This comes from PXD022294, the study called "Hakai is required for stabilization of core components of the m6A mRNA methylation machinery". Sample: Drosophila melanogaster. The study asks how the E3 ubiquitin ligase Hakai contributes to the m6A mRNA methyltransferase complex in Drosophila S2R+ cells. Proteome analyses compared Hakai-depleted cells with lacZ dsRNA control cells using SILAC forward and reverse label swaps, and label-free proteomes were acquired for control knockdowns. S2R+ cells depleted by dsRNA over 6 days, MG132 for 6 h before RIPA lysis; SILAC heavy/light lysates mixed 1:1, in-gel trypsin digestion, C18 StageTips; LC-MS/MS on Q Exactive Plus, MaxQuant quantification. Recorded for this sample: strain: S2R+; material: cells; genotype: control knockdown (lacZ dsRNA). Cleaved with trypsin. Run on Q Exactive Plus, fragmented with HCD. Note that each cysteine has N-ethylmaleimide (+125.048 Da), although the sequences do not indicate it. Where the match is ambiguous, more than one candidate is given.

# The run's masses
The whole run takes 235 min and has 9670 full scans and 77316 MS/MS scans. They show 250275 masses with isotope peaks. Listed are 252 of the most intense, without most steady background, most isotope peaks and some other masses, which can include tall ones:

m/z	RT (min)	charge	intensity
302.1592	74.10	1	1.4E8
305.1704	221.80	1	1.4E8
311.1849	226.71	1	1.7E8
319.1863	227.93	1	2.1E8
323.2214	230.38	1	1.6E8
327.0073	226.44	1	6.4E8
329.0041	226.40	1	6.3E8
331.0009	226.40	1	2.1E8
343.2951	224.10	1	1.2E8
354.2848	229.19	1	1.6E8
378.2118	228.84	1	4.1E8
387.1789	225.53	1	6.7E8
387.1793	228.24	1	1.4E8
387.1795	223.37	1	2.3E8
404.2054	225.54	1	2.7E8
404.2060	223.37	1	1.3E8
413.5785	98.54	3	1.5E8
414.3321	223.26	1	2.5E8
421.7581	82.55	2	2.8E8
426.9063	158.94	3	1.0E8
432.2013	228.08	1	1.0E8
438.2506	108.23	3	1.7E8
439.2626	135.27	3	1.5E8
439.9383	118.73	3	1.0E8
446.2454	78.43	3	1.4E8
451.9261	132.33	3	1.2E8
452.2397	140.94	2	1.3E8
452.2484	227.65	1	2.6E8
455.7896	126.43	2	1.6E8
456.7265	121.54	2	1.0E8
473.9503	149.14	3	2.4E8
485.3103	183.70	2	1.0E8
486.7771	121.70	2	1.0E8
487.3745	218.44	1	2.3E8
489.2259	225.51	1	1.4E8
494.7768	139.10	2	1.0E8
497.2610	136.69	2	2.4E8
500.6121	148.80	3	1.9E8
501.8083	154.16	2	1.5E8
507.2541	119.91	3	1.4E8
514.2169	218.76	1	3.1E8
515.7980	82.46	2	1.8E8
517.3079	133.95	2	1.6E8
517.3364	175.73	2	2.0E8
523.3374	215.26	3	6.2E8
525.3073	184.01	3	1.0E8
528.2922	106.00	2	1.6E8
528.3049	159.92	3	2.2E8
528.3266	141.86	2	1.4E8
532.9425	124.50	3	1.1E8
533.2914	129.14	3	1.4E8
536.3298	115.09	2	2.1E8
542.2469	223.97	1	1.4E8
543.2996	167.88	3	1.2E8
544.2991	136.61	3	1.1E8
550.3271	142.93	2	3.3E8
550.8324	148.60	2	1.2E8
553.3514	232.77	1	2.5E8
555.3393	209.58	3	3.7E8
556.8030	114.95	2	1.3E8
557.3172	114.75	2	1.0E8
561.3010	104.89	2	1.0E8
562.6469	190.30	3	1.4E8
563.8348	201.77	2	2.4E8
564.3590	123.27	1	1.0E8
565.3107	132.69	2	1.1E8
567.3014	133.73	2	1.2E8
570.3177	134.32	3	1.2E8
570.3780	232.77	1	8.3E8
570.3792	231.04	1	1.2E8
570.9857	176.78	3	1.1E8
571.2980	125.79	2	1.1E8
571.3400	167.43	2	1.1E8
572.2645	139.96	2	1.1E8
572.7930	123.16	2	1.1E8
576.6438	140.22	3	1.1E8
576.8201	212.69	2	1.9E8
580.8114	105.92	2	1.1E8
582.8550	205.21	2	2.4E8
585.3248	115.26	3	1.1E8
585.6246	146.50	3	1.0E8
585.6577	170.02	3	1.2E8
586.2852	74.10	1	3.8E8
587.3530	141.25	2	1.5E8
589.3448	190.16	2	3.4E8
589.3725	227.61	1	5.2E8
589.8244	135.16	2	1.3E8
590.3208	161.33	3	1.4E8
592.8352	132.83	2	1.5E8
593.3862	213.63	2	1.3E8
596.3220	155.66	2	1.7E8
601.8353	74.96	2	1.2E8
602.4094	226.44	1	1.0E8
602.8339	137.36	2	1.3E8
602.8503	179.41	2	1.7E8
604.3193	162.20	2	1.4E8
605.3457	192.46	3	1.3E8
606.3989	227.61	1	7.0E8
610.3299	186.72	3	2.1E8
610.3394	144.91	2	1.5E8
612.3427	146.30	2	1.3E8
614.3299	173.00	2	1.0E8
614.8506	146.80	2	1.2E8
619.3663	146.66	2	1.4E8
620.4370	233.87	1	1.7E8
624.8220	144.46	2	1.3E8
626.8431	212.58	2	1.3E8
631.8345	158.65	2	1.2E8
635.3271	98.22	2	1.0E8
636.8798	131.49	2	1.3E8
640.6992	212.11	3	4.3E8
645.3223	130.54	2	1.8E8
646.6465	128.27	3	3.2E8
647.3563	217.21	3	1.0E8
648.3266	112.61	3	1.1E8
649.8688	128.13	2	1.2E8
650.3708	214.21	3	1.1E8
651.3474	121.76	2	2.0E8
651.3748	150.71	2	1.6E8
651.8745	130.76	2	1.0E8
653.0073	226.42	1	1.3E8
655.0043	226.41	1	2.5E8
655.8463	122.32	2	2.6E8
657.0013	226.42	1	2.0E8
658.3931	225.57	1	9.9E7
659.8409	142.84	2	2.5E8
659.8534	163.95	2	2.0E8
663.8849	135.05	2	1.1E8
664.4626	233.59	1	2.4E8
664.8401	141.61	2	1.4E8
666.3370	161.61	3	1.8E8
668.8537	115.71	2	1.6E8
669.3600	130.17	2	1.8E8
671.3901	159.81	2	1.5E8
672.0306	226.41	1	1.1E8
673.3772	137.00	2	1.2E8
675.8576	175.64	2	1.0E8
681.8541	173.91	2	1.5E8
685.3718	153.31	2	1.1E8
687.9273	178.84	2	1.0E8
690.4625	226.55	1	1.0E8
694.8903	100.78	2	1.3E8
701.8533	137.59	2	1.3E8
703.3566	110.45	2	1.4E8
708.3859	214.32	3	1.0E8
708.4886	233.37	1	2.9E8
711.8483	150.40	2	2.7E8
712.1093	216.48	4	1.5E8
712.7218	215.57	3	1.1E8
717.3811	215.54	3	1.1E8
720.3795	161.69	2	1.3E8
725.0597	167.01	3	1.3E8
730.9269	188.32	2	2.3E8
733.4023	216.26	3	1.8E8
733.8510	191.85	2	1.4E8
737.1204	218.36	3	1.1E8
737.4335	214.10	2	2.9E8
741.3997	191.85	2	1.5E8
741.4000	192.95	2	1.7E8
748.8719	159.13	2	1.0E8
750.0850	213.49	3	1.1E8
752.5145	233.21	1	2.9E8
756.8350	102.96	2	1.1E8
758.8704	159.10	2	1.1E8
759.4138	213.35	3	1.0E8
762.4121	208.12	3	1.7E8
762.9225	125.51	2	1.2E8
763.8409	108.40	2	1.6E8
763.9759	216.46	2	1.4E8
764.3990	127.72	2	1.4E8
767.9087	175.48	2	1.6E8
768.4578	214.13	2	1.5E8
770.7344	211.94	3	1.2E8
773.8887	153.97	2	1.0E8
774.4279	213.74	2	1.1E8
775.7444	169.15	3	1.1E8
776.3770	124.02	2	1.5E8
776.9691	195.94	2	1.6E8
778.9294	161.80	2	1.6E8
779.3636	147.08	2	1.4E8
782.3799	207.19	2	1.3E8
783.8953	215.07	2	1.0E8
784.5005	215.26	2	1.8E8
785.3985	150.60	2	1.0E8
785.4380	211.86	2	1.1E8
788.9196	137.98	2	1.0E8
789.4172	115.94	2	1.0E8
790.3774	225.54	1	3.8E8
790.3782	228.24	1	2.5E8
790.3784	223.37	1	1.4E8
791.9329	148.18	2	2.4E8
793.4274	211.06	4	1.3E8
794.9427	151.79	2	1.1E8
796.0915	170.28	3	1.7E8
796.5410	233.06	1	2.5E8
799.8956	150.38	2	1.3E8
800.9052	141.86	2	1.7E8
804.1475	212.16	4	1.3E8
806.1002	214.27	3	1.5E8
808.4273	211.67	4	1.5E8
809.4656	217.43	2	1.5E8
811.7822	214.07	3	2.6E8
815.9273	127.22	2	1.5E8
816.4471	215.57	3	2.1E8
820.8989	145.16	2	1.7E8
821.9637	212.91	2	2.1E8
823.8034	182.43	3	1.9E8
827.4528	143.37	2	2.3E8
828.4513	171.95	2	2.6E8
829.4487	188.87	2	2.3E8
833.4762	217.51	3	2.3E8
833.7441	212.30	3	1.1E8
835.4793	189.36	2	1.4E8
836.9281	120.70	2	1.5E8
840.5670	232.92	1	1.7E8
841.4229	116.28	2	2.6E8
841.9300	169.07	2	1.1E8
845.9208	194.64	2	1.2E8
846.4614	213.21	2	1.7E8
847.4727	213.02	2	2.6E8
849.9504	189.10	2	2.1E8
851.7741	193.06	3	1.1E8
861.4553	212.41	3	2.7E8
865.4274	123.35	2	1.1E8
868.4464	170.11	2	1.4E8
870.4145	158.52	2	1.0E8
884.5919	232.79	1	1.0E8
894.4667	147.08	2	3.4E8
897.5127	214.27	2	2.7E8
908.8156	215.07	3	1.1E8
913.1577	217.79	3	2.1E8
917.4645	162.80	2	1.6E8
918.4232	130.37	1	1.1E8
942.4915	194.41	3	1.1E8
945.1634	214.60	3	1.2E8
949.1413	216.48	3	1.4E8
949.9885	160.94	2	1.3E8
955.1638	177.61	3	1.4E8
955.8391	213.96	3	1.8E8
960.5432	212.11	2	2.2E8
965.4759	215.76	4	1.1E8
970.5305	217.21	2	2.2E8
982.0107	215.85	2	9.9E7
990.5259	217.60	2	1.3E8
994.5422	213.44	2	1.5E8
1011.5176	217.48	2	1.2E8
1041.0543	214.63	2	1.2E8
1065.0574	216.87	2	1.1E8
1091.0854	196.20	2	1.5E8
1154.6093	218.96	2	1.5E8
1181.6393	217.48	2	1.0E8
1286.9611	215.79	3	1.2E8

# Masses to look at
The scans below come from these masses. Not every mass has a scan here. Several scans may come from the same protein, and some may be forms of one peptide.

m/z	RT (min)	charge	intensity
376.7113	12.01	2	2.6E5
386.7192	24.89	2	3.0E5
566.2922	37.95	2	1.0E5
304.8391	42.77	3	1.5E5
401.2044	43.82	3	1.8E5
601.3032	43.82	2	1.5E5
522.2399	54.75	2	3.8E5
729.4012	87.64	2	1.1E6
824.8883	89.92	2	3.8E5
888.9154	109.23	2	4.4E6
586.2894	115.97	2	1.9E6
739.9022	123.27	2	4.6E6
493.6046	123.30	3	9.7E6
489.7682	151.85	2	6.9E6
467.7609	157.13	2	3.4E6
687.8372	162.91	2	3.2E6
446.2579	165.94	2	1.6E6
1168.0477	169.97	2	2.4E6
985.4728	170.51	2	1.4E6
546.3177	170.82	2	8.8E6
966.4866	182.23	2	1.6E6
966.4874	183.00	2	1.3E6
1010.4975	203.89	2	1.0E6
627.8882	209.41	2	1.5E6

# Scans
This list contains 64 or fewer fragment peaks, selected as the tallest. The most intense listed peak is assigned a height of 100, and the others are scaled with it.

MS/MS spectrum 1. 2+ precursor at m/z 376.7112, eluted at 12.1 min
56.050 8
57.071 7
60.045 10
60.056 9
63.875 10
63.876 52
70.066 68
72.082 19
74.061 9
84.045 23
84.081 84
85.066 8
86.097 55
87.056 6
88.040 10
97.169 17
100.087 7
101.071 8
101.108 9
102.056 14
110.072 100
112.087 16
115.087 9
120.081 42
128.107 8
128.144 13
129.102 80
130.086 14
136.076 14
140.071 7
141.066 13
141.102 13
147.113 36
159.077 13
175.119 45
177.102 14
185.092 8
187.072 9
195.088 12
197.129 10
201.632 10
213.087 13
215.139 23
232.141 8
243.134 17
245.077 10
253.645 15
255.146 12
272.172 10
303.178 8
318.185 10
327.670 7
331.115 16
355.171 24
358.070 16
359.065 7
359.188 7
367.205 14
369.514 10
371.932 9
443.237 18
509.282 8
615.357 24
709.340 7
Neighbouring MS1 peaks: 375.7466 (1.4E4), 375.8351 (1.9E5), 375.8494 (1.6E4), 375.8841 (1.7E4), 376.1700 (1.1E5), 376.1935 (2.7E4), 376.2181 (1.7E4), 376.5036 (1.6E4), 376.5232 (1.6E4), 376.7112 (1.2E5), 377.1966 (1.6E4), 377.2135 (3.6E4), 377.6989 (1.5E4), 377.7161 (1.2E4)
Interpreted peaks: [(84.045, "Imm-Q-17"), (86.097, "Imm-L/I"), (101.071, "Imm-Q"), (110.072, "Imm-H"), (112.087, "Imm-R-17"), (175.119, "y1"), (195.088, "b2"), (303.178, "y2"), (615.357, "y6")]
Match: HGAALQR [probable, 95%]

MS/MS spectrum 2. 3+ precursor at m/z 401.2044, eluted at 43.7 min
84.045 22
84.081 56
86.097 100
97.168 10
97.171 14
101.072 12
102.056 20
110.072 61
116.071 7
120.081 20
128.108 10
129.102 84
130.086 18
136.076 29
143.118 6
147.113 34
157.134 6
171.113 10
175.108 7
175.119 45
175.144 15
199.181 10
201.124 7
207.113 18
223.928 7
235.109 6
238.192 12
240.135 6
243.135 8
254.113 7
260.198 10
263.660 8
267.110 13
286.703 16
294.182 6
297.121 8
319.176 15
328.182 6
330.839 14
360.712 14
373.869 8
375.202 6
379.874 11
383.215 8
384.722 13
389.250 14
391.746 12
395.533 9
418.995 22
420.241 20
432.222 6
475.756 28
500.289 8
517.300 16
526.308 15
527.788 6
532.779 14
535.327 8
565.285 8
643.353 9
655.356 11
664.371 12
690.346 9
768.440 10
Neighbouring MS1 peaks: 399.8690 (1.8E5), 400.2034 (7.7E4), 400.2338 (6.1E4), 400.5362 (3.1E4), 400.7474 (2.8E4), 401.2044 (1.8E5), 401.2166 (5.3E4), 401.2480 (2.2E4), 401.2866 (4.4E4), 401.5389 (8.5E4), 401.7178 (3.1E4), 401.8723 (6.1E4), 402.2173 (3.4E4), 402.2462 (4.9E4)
Interpreted peaks: [(84.045, "Imm-E-18"), (86.097, "Imm-L/I"), (101.072, "Imm-Q"), (102.056, "Imm-E"), (110.072, "Imm-H"), (175.119, "y1"), (263.660, "y4(2+)"), (319.176, "y5-18(2+)"), (328.182, "y5(2+)"), (379.874, "precursor-64(3+)"), (384.722, "y6(2+)"), (389.250, "y3"), (395.533, "precursor-17(3+)"), (420.241, "y7(2+)"), (475.756, "y8-17(2+)"), (526.308, "y4"), (527.788, "y9(2+)"), (655.356, "y5"), (768.440, "y6")]
Match: M[Oxidation]SQAIEHTLR [secure, 99%]

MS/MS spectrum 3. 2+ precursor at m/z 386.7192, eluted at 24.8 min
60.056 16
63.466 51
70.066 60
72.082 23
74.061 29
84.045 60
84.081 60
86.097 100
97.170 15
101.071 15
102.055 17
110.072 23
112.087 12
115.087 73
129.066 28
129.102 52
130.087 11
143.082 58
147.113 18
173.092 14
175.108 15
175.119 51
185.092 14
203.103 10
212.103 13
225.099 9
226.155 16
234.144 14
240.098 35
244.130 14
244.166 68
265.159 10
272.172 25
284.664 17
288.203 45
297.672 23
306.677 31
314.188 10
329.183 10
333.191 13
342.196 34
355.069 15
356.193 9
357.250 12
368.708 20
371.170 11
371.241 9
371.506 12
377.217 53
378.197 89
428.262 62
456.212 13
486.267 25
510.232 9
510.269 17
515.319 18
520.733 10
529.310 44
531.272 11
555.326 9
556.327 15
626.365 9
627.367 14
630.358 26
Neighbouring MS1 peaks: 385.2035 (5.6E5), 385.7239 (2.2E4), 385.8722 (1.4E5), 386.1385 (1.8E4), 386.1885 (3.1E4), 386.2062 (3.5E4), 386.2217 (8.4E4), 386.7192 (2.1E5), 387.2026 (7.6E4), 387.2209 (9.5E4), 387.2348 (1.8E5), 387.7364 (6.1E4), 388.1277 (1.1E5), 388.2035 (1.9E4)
Interpreted peaks: [(70.066, "Imm-P"), (72.082, "Imm-V"), (74.061, "Imm-T"), (112.087, "Imm-R-17"), (115.087, "a2"), (143.082, "b2"), (175.119, "y1"), (244.130, "b3"), (265.159, "y5(2+)"), (272.172, "y2"), (306.677, "y6-18(2+)"), (342.196, "y7-18(2+)"), (371.241, "y3"), (428.262, "y4"), (529.310, "y5"), (630.358, "y6")]
Match: AATTGVPR [secure, 99%]

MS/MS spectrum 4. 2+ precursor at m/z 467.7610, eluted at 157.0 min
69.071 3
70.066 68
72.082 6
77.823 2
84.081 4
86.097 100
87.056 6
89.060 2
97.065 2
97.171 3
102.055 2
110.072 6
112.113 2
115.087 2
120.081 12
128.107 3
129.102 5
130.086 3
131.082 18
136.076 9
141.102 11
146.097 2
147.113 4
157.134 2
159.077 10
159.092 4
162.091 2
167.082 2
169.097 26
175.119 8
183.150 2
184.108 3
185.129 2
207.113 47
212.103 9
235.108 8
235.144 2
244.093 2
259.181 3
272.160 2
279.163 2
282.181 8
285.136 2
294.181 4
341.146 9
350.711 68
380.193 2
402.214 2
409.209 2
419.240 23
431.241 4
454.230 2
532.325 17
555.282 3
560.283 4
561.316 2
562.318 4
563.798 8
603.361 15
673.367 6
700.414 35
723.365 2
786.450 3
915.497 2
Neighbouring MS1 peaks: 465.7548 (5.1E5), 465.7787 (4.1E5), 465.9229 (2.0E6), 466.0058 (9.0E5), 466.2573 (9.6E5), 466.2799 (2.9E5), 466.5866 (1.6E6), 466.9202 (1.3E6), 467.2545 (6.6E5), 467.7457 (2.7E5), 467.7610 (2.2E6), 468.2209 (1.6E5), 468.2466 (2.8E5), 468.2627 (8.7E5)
Interpreted peaks: [(70.066, "Imm-P"), (86.097, "Imm-L/I"), (120.081, "Imm-F"), (141.102, "internal-PA-28"), (157.134, "internal-AL-28"), (169.097, "internal-PA"), (175.119, "y1"), (185.129, "internal-AL"), (207.113, "a2"), (235.108, "b2"), (282.181, "internal-PAL"), (350.711, "y6(2+)"), (402.214, "y3-17"), (419.240, "y3"), (532.325, "y4"), (603.361, "y5"), (700.414, "y6")]
Match: SFPALPFR [secure, 99%]
Probably co-isolated: SAIPNEILEHFK, charge 3, m/z 466.59; its peaks: y1 147.113, b2 159.077, b3 272.160, y2 294.181, y3 431.241, y4 560.283, y5 673.367, y6 786.450, y7 915.497

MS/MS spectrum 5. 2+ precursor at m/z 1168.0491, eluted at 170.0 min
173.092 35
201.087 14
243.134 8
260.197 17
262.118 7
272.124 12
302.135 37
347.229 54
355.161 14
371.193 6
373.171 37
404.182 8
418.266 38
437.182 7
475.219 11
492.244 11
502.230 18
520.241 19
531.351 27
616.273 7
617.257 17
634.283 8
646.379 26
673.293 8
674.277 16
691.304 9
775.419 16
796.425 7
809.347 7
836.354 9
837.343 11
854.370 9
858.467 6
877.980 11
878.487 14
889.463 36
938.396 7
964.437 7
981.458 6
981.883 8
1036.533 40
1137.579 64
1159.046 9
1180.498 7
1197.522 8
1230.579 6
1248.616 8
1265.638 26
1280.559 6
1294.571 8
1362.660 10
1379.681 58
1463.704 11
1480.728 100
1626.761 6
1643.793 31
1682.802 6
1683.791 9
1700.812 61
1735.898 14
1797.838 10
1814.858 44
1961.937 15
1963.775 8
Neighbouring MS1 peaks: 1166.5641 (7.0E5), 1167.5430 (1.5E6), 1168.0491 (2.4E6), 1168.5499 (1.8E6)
Interpreted peaks: [(173.092, "b2"), (201.087, "internal-AE"), (260.197, "y2"), (262.118, "internal-FN"), (272.124, "internal-AEA"), (302.135, "b3"), (347.229, "y3"), (355.161, "b4-18"), (373.171, "b4"), (418.266, "y4"), (492.244, "a5"), (502.230, "b5-18"), (520.241, "b5"), (531.351, "y5"), (616.273, "b6-18"), (617.257, "b6-17"), (634.283, "b6"), (646.379, "y6"), (673.293, "b7-18"), (674.277, "b7-17"), (691.304, "b7"), (775.419, "y7"), (836.354, "b8-18"), (837.343, "b8-17"), (854.370, "b8"), (889.463, "y8"), (938.396, "b9-17"), (981.458, "y17(2+)"), (1036.533, "y9"), (1137.579, "y10"), (1159.046, "precursor-17(2+)"), (1180.498, "b11-17"), (1197.522, "b11"), (1248.616, "y11-17"), (1265.638, "y11"), (1280.559, "b12-18"), (1362.660, "y12-17"), (1379.681, "y12"), (1463.704, "y13-17"), (1480.728, "y13"), (1626.761, "y14-17"), (1643.793, "y14"), (1682.802, "y15-18"), (1683.791, "y15-17"), (1700.812, "y15"), (1797.838, "y16-17"), (1814.858, "y16"), (1961.937, "y17")]
Match: TAEAFNGYTNQTFNEDLASIK selected as M+1 [secure, 99%]

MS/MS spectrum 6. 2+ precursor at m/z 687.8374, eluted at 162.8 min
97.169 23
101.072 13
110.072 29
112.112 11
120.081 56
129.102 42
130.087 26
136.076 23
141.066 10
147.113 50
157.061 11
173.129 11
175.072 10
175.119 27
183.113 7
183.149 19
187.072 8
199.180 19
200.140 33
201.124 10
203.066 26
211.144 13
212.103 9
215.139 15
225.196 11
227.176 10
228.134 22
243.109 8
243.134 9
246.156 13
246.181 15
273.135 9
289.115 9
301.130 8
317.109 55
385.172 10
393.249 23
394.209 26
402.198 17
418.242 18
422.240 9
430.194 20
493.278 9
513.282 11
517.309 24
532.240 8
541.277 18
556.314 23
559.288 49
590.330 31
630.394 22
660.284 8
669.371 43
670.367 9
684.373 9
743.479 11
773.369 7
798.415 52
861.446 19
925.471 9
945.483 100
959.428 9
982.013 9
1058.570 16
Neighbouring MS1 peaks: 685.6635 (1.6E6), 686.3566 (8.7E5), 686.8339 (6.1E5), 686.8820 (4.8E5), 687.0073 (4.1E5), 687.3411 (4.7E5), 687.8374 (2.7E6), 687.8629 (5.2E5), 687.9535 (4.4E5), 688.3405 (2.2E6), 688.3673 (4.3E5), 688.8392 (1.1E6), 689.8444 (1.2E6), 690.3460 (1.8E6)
Interpreted peaks: [(101.072, "Imm-Q"), (120.081, "Imm-F"), (129.102, "y1-18"), (130.087, "y1-17"), (136.076, "Imm-Y"), (147.113, "y1"), (175.072, "a2"), (203.066, "b2"), (246.181, "y2"), (289.115, "a3"), (317.109, "b3"), (393.249, "y3"), (402.198, "a4"), (430.194, "b4"), (556.314, "y4"), (684.373, "y5"), (798.415, "y6"), (945.483, "y7"), (1058.570, "y8")]
Match: SDNLFNQYFVK [secure, 99%]

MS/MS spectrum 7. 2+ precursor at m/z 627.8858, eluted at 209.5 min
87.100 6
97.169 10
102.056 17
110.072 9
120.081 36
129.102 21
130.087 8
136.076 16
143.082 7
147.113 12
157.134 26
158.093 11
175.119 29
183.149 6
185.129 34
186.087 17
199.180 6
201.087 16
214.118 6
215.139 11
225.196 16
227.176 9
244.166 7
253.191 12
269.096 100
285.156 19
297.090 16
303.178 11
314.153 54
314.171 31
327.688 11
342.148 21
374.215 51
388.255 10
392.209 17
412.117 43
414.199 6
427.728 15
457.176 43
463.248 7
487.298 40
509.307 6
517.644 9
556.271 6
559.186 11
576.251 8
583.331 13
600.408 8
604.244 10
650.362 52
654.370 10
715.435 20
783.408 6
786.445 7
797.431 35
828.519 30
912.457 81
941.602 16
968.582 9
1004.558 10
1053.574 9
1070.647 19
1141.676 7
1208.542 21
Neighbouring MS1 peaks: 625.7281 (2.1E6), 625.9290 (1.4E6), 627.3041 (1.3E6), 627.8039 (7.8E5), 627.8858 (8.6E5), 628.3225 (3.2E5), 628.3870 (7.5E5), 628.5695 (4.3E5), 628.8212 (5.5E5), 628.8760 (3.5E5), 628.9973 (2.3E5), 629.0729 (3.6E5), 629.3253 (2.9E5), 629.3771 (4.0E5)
Interpreted peaks: [(102.056, "Imm-E"), (129.102, "y1-18"), (130.087, "y1-17"), (147.113, "y1"), (157.134, "a2"), (185.129, "b2"), (314.171, "b3"), (388.255, "y4"), (600.408, "y6"), (715.435, "y7"), (828.519, "y8"), (941.602, "y9"), (1070.647, "y10"), (1141.676, "y11")]
Match: LAEIIDLVGAIK [secure, 99%]
Probably co-isolated: CIDFYIAQR, charge 2, m/z 627.30; its peaks: y1 175.119, y2 303.178, b2 342.148, y3 374.215, b3 457.176, y4 487.298, b4 604.244, y5 650.362, y6 797.431, y7 912.457

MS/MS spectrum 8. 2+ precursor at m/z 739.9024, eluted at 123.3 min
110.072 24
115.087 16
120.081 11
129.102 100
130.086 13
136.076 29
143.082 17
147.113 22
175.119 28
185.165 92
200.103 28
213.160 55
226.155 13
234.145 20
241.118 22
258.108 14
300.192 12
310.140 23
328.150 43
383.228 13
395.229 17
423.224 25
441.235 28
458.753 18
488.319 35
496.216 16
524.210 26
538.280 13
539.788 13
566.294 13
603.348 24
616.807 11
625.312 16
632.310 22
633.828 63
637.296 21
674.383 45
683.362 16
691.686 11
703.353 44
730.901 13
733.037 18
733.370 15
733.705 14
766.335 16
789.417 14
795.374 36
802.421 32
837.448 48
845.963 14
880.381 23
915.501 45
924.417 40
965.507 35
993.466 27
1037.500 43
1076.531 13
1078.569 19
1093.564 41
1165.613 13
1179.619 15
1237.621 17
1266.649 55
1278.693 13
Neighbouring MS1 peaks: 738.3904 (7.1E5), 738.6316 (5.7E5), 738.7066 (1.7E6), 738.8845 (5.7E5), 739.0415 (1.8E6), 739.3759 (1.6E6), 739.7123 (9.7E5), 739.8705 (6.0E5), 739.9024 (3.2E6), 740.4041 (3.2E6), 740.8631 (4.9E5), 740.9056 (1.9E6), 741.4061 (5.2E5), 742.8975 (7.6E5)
Interpreted peaks: [(110.072, "Imm-H"), (120.081, "Imm-F"), (129.102, "y1-18"), (130.086, "y1-17"), (136.076, "Imm-Y"), (147.113, "y1"), (185.165, "a2"), (213.160, "b2"), (234.145, "y2"), (300.192, "b3"), (383.228, "b4-18"), (539.788, "y9(2+)"), (566.294, "y5"), (625.312, "y11-17(2+)"), (633.828, "y11(2+)"), (683.362, "y12(2+)"), (703.353, "y6"), (730.901, "precursor-18(2+)"), (802.421, "y7"), (915.501, "y8"), (1078.569, "y9"), (1179.619, "y10"), (1266.649, "y11")]
Match: LVSTYLVHNAFSK [secure, 99%]

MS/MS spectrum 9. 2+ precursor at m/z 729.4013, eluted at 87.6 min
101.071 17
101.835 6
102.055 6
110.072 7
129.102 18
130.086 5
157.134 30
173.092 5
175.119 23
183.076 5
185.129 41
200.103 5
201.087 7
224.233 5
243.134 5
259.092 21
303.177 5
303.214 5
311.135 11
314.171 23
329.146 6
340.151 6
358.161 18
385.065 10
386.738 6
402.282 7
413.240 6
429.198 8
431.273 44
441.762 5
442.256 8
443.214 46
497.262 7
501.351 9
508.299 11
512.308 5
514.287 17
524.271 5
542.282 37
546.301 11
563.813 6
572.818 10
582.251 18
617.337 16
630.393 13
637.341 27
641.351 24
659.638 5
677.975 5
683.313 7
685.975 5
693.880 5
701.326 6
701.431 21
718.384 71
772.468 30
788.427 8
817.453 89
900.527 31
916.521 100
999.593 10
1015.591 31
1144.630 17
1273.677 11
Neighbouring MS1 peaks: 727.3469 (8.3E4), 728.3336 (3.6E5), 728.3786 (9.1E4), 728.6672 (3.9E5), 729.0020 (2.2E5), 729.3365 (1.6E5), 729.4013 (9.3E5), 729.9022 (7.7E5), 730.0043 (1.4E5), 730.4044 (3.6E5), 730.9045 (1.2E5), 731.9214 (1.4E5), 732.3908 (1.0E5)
Interpreted peaks: [(101.071, "Imm-Q"), (102.055, "Imm-E"), (157.134, "a2"), (175.119, "y1"), (185.129, "b2"), (303.177, "y2"), (314.171, "b3"), (443.214, "b4"), (508.299, "y8(2+)"), (563.813, "y9-18(2+)"), (572.818, "y9(2+)"), (637.341, "y10(2+)"), (1015.591, "y8"), (1144.630, "y9"), (1273.677, "y10")]
Match: LAEEQTLKELQR [favoured, 65%]

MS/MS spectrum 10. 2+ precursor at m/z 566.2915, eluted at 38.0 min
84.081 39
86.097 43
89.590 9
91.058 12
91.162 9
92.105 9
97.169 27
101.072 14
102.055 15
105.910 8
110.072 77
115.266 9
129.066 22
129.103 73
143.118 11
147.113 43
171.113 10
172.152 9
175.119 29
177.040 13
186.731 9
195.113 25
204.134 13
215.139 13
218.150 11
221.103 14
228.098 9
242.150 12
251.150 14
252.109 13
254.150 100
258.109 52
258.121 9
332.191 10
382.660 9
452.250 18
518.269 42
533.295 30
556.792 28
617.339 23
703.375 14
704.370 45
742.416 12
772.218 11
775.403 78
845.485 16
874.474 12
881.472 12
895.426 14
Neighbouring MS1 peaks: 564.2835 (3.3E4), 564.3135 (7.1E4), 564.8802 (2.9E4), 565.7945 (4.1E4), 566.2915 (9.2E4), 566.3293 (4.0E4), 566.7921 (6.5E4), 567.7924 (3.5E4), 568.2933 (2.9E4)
Interpreted peaks: [(101.072, "a2"), (102.055, "Imm-E"), (129.066, "b2"), (175.119, "y1"), (258.109, "b3"), (518.269, "y5"), (617.339, "y6"), (704.370, "y7"), (775.403, "y8"), (874.474, "y9")]
Match: AGEVASVSGAQR [secure, 99%]

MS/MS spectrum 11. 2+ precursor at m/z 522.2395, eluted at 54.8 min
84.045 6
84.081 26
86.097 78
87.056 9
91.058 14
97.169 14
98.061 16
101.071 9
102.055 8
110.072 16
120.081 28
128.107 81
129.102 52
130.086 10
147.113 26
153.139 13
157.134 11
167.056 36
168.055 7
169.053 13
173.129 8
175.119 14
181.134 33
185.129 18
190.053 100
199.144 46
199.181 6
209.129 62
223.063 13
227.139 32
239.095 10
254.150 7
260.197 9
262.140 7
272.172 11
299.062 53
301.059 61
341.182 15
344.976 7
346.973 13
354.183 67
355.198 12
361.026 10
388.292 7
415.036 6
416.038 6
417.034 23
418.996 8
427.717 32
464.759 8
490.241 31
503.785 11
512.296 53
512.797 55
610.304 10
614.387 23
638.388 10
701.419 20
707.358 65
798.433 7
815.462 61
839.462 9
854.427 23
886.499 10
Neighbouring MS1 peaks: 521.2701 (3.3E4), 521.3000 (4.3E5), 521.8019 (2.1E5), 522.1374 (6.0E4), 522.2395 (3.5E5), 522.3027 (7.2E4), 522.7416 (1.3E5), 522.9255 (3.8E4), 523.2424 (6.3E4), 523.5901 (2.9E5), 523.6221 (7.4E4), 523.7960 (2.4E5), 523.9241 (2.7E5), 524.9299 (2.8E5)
Interpreted peaks: [(87.056, "Imm-N"), (110.072, "Imm-H"), (120.081, "Imm-F"), (175.119, "y1"), (190.053, "b1"), (262.140, "y4(2+)"), (272.172, "y2"), (354.183, "y6(2+)"), (427.717, "y7(2+)"), (490.241, "precursor-64(2+)"), (610.304, "y5"), (707.358, "y6"), (854.427, "y7")]
Match: [Acetyl]-M[Oxidation]FPSHNPR [secure, 99%]

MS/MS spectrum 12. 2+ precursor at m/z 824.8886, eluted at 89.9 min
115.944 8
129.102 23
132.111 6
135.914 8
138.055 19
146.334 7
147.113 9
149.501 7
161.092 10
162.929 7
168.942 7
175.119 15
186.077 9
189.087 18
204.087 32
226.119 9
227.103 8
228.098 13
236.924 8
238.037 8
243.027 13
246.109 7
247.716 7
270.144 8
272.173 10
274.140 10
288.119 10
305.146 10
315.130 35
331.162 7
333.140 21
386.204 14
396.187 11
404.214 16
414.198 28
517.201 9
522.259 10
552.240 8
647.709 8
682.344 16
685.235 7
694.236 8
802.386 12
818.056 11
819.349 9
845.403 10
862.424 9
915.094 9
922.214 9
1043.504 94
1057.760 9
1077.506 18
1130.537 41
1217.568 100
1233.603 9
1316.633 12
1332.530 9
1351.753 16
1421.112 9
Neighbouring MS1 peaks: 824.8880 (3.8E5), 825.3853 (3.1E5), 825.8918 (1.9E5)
Interpreted peaks: [(129.102, "y1-18"), (147.113, "y1"), (161.092, "a2"), (189.087, "b2"), (228.098, "b3-18"), (246.109, "b3"), (274.140, "internal-SVS"), (288.119, "internal-TGE"), (305.146, "a4"), (315.130, "b4-18"), (331.162, "internal-SGSV"), (333.140, "b4"), (414.198, "b5-18"), (522.259, "y9(2+)"), (682.344, "y6"), (845.403, "y7"), (1043.504, "y9"), (1130.537, "y10"), (1217.568, "y11"), (1316.633, "y12")]
Match: TSGSVSSPTYTTGEFK [secure, 99%]

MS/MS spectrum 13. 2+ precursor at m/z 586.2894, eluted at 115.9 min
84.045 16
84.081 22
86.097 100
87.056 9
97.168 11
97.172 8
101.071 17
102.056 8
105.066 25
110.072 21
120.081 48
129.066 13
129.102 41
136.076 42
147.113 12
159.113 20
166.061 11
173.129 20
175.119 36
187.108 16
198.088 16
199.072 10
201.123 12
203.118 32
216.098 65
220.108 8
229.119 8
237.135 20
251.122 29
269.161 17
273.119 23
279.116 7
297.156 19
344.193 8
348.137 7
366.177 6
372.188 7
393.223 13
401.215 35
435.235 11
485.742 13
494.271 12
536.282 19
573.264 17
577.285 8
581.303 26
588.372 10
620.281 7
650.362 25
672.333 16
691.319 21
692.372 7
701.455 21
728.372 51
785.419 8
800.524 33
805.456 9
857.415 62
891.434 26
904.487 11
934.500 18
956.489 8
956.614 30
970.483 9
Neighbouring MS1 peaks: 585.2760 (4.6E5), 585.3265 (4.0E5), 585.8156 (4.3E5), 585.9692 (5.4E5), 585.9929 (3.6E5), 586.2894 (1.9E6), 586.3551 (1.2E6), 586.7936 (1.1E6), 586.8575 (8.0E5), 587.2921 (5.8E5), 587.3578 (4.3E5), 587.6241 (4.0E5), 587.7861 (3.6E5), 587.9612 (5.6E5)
Interpreted peaks: [(84.045, "Imm-E-18"), (101.071, "a2"), (102.056, "Imm-E"), (120.081, "Imm-F"), (129.066, "b2"), (175.119, "y1"), (198.088, "b3-18"), (216.098, "b3"), (297.156, "b4-18"), (393.223, "y3"), (494.271, "y4"), (573.264, "b6-18"), (577.285, "precursor-18(2+)"), (581.303, "y5"), (728.372, "y6"), (857.415, "y7"), (956.489, "y8")]
Match: GASVEFSTFAR [secure, 99%]
Probably co-isolated: SQGVVILTGVAK, charge 2, m/z 586.36; its peaks: y1 147.113, b3 273.119, b4 372.188, y6 588.372, y7 701.455, y8 800.524, y10 956.614

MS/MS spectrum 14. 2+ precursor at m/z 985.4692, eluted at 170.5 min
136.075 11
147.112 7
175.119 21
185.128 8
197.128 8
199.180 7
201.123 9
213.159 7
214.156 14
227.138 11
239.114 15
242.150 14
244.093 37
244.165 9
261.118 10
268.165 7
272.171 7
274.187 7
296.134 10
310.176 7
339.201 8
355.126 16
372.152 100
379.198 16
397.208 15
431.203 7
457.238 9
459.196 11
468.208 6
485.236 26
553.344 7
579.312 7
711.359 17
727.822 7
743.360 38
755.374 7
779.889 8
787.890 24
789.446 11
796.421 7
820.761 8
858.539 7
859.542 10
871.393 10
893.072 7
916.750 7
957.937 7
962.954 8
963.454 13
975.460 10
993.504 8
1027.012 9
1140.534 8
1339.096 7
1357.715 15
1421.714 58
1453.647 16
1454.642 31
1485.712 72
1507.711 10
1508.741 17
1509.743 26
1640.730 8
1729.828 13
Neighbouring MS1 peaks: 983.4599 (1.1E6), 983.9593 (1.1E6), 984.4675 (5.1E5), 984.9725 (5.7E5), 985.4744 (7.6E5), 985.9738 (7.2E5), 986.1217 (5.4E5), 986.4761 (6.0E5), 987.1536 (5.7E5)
Interpreted peaks: [(147.112, "y1"), (227.138, "y2-17"), (244.093, "b2"), (244.165, "y2"), (339.201, "internal-QIP"), (355.126, "b3-17"), (372.152, "b3"), (457.238, "a4"), (468.208, "b4-17"), (485.236, "b4"), (579.312, "y5"), (711.359, "y13-64(2+)"), (743.360, "y13(2+)"), (789.446, "y7"), (993.504, "y9"), (1140.534, "y10"), (1421.714, "y13-64"), (1485.712, "y13")]
Match: DQQIPTFM[Oxidation]GM[Oxidation]PLFTSPK [secure, 99%]

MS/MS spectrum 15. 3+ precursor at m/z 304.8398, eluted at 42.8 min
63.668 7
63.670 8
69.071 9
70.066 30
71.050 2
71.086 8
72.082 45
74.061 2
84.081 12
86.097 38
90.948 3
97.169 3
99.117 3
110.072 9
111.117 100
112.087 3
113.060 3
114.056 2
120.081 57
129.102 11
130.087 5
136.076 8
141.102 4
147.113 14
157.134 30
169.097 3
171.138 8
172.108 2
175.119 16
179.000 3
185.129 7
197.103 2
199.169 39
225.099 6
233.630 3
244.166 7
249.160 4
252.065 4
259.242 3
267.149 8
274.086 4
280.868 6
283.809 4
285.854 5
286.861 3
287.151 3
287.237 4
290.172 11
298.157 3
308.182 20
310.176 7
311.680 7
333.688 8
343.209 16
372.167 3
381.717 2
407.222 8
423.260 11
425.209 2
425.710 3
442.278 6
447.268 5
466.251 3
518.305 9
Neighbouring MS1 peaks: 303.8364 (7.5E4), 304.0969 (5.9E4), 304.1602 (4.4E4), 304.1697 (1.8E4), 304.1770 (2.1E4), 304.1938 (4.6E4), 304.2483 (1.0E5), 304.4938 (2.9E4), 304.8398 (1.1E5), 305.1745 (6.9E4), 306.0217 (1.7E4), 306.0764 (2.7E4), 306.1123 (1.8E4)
Interpreted peaks: [(70.066, "Imm-P"), (72.082, "Imm-V"), (110.072, "Imm-H"), (112.087, "Imm-R-17"), (120.081, "Imm-F"), (172.108, "y3(2+)"), (175.119, "y1"), (290.172, "y5(2+)"), (333.688, "y6(2+)"), (343.209, "y3"), (372.167, "internal-FSH"), (407.222, "y7(2+)"), (442.278, "y4")]
Match: VFSHVPAR [secure, 99%]

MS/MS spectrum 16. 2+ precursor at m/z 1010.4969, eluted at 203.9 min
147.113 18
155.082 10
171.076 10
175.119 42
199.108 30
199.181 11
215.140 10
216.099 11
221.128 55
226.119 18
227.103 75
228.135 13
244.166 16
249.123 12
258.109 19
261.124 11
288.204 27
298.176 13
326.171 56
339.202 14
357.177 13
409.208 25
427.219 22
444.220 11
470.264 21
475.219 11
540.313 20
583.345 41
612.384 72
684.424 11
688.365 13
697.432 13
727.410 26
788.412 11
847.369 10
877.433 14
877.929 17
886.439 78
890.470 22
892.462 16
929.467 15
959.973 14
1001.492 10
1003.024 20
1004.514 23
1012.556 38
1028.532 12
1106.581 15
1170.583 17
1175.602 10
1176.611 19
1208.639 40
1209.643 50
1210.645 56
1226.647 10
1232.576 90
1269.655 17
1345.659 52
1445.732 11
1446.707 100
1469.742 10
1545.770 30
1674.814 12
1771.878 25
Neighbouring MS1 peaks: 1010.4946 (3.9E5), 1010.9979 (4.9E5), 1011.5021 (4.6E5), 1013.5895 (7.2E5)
Interpreted peaks: [(155.082, "internal-GP"), (175.119, "y1"), (199.108, "internal-PE-28"), (215.140, "internal-TL"), (221.128, "a2"), (226.119, "internal-GPA"), (227.103, "internal-PE"), (249.123, "b2"), (288.204, "y2"), (326.171, "internal-PEV"), (427.219, "internal-PEVT"), (475.219, "b4"), (612.384, "y6"), (727.410, "y7"), (788.412, "b7"), (877.433, "y15-18(2+)"), (877.929, "y15-17(2+)"), (886.439, "y15(2+)"), (890.470, "y8"), (959.973, "y16(2+)"), (1001.492, "precursor-18(2+)"), (1004.514, "y9"), (1232.576, "y10"), (1345.659, "y11"), (1446.707, "y12"), (1545.770, "y13"), (1674.814, "y14"), (1771.878, "y15")]
Match: TFPEVTLCNYDGPAVIR [secure, 99%]

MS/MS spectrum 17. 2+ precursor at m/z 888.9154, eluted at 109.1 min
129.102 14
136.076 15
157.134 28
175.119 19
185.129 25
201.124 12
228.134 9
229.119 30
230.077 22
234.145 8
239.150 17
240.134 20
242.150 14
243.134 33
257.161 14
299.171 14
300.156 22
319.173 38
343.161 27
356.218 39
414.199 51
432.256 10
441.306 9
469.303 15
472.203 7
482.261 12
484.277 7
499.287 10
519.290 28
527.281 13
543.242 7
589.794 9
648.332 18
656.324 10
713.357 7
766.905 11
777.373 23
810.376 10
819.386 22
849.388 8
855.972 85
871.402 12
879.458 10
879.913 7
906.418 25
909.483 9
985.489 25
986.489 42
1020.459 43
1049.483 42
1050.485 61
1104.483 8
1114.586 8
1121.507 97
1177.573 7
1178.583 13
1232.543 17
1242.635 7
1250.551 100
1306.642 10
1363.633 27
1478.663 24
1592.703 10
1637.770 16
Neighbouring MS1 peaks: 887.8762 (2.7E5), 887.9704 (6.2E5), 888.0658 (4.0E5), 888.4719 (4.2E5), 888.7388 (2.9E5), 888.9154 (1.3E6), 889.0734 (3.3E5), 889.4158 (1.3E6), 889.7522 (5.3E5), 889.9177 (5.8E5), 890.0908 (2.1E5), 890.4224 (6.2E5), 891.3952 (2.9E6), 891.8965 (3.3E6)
Interpreted peaks: [(157.134, "a2"), (175.119, "y1"), (185.129, "b2"), (201.124, "internal-SL"), (228.134, "internal-LN"), (229.119, "internal-DL"), (230.077, "internal-ND"), (243.134, "internal-LE"), (299.171, "b3"), (319.173, "y3"), (343.161, "internal-LND"), (414.199, "b4"), (432.256, "y4"), (472.203, "internal-NDLE"), (499.287, "a5"), (519.290, "y5"), (527.281, "b5"), (648.332, "y6"), (656.324, "b6"), (777.373, "y7"), (879.913, "precursor-18(2+)"), (906.418, "y8"), (1020.459, "y9"), (1104.483, "y10-17"), (1121.507, "y10"), (1232.543, "y11-18"), (1250.551, "y11"), (1363.633, "y12"), (1478.663, "y13"), (1592.703, "y14")]
Match: ALNDLETNEEESLGSR [secure, 99%]

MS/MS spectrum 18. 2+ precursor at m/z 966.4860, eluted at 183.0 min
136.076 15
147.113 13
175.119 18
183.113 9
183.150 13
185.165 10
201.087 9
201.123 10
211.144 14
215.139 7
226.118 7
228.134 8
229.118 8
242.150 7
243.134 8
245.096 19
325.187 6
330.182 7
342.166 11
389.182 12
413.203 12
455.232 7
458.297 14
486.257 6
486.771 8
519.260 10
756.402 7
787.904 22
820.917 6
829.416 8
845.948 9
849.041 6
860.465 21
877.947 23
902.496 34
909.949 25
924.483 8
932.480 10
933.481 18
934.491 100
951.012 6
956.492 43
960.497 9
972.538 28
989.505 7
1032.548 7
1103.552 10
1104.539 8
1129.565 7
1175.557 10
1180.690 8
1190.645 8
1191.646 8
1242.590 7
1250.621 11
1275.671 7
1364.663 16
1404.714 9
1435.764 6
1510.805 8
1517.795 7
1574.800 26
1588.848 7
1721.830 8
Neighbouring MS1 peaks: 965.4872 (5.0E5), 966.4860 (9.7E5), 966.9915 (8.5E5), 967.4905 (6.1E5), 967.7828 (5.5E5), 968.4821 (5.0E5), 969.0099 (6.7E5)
Interpreted peaks: [(175.119, "y1"), (183.150, "a2"), (211.144, "b2"), (325.187, "internal-PIN"), (330.182, "a3"), (455.232, "b4"), (486.257, "y8-18(2+)"), (787.904, "y13(2+)"), (860.465, "y7"), (877.947, "y15-64(2+)"), (909.949, "y15(2+)"), (934.491, "precursor-64(2+)"), (989.505, "y8"), (1103.552, "y9"), (1250.621, "y10"), (1364.663, "y11"), (1510.805, "y13-64"), (1574.800, "y13"), (1721.830, "y14")]
Match: IPM[Oxidation]PINFNEPLSM[Oxidation]LQR [secure, 99%]

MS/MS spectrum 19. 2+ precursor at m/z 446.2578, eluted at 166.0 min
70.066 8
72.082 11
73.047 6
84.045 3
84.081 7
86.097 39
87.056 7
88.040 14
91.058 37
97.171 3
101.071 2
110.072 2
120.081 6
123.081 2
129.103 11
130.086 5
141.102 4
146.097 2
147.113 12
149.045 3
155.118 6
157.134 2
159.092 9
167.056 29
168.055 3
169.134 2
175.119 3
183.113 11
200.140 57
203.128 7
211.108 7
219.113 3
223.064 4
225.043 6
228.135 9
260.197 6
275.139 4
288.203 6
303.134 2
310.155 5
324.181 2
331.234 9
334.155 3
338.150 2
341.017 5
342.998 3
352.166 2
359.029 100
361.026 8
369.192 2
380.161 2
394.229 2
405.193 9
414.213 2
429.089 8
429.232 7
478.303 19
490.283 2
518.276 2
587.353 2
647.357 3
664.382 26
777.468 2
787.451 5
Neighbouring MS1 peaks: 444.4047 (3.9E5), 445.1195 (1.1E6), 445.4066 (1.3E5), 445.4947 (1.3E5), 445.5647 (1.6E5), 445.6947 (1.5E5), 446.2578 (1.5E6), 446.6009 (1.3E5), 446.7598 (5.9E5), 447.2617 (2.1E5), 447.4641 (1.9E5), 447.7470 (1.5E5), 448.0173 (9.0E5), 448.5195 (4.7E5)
Interpreted peaks: [(84.081, "Imm-K-17"), (86.097, "Imm-L/I"), (87.056, "a1"), (120.081, "Imm-F"), (129.103, "y1-18"), (130.086, "y1-17"), (147.113, "y1"), (159.092, "Imm-W"), (200.140, "a2"), (211.108, "b2-17"), (228.135, "b2"), (260.197, "y2"), (324.181, "y5-17(2+)"), (331.234, "y3"), (405.193, "internal-WFA"), (414.213, "b3"), (478.303, "y4"), (518.276, "internal-LWFA"), (647.357, "y5-17"), (664.382, "y5"), (777.468, "y6")]
Match: NLWFALK [secure, 99%]

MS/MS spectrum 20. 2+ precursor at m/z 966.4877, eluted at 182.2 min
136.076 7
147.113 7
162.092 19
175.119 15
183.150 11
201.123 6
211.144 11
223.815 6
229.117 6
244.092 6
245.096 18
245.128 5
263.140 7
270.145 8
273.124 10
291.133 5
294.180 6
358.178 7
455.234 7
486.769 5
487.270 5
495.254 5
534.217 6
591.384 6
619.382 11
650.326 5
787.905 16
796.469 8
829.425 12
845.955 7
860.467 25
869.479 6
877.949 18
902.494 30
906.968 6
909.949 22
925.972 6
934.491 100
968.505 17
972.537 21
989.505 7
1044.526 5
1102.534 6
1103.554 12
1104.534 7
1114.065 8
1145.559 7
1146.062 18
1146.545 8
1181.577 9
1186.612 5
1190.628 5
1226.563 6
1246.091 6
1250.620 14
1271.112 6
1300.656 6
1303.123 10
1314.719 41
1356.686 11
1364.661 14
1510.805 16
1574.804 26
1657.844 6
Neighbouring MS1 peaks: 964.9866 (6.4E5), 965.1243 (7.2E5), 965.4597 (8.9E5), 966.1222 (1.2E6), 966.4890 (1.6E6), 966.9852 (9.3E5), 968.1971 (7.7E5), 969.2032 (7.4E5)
Same precursor as scan 18. The peaks in common include that scan's y7, y8, y9, y10, y11, y13, y13(2+) and y15(2+).
Interpreted peaks: [(175.119, "y1"), (183.150, "a2"), (211.144, "b2"), (294.180, "b3-64"), (358.178, "b3"), (455.234, "b4"), (495.254, "y8(2+)"), (650.326, "y5"), (787.905, "y13(2+)"), (796.469, "y7-64"), (829.425, "b7"), (860.467, "y7"), (877.949, "y15-64(2+)"), (909.949, "y15(2+)"), (934.491, "precursor-64(2+)"), (989.505, "y8"), (1103.554, "y9"), (1250.620, "y10"), (1364.661, "y11"), (1510.805, "y13-64"), (1574.804, "y13"), (1657.844, "y14-64")]
Match: IPM[Oxidation]PINFNEPLSM[Oxidation]LQR [secure, 99%]

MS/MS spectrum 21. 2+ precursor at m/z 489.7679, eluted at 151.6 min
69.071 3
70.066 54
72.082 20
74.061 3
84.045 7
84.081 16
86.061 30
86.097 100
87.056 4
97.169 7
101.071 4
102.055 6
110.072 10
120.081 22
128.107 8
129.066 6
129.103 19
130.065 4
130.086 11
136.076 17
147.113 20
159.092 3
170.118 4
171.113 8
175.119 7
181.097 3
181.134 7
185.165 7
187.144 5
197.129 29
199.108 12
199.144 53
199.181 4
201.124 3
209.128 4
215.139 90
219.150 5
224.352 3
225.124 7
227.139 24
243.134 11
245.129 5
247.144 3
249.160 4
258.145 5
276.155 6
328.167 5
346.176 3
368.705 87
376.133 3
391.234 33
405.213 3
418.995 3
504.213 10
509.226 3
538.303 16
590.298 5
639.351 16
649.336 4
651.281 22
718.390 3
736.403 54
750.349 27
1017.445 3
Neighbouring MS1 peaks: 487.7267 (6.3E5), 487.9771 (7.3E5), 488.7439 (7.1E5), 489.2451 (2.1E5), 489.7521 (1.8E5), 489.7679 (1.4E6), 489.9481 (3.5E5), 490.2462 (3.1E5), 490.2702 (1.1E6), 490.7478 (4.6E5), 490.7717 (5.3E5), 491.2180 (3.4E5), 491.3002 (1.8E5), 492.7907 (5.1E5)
Interpreted peaks: [(70.066, "Imm-P"), (74.061, "Imm-T"), (84.045, "Imm-E-18"), (84.081, "Imm-K-17"), (86.097, "Imm-L/I"), (102.055, "a1"), (120.081, "Imm-F"), (129.103, "y1-18"), (130.086, "y1-17"), (147.113, "y1"), (171.113, "internal-PT-28"), (181.097, "internal-PT-18"), (199.108, "internal-PT"), (215.139, "a2"), (225.124, "b2-18"), (243.134, "b2"), (245.129, "internal-FP"), (328.167, "internal-PTF-18"), (346.176, "internal-PTF"), (368.705, "y6(2+)"), (391.234, "y3"), (538.303, "y4"), (590.298, "internal-PTFPF"), (639.351, "y5"), (718.390, "y6-18"), (736.403, "y6")]
Match: EIPTFPFK [secure, 99%]

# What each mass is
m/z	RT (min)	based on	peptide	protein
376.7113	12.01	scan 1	HGAALQR	Osbp
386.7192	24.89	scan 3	AATTGVPR	Fitm2
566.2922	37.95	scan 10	AGEVASVSGAQR	RanBPM
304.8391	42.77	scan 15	VFSHVPAR	Plap
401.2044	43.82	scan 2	M[Oxidation]SQAIEHTLR	RanBPM
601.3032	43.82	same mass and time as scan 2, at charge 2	M[Oxidation]SQAIEHTLR	RanBPM
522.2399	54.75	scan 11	[Acetyl]-M[Oxidation]FPSHNPR	RanBPM
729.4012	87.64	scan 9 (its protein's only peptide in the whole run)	LAEEQTLKELQR (uncertain)	CG11327 gene product (Q8WSG8), if the peptide is right (rests on one peptide)
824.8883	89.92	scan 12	TSGSVSSPTYTTGEFK	Osbp
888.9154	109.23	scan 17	ALNDLETNEEESLGSR	Osbp
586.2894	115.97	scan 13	GASVEFSTFAR	Rel
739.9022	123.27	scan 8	LVSTYLVHNAFSK	RanBPM
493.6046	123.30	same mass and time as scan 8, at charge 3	LVSTYLVHNAFSK	RanBPM
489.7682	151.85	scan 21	EIPTFPFK	Fitm2
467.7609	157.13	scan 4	SFPALPFR	Rel
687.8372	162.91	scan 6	SDNLFNQYFVK	Fitm2
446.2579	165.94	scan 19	NLWFALK	RanBPM
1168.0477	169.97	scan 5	TAEAFNGYTNQTFNEDLASIK selected as M+1	RanBPM
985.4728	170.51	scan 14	DQQIPTFM[Oxidation]GM[Oxidation]PLFTSPK	Fitm2
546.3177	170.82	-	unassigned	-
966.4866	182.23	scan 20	IPM[Oxidation]PINFNEPLSM[Oxidation]LQR	Osbp
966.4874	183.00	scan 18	IPM[Oxidation]PINFNEPLSM[Oxidation]LQR	Osbp
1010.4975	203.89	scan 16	TFPEVTLCNYDGPAVIR	Rel
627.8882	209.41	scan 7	LAEIIDLVGAIK	Plap

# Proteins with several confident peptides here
- Scans 1, 12, 17, 18 and 20: 4 peptides of Oxysterol-binding protein (Osbp, O18397). These scans cover residues 156-178, 415-430 and 640-655 of its 784 residues.
- Scans 2, 5, 8, 10, 11 and 19: 6 peptides of Ran-binding proteins 9/10 homolog (RanBPM, Q4Z8K6). These scans cover residues 291-302, 363-370, 624-657, 671-680 and 691-697 of its 962 residues.
- Scans 3, 6, 14 and 21: 4 peptides of Acyl-coenzyme A diphosphatase FITM2 (Fitm2, Q9VRJ2). These scans cover residues 103-113, 338-345 and 372-396 of its 423 residues.
- Scans 4, 13 and 16: 3 peptides of Nuclear factor NF-kappa-B p110 subunit (Rel, Q94527). These scans cover residues 188-204, 436-443 and 944-954 of its 971 residues.
- Scans 7 and 15: 2 peptides of Phospholipase A2 activating protein homolog (Plap, Q9GUB1). These scans cover residues 303-310 and 666-677 of its 787 residues.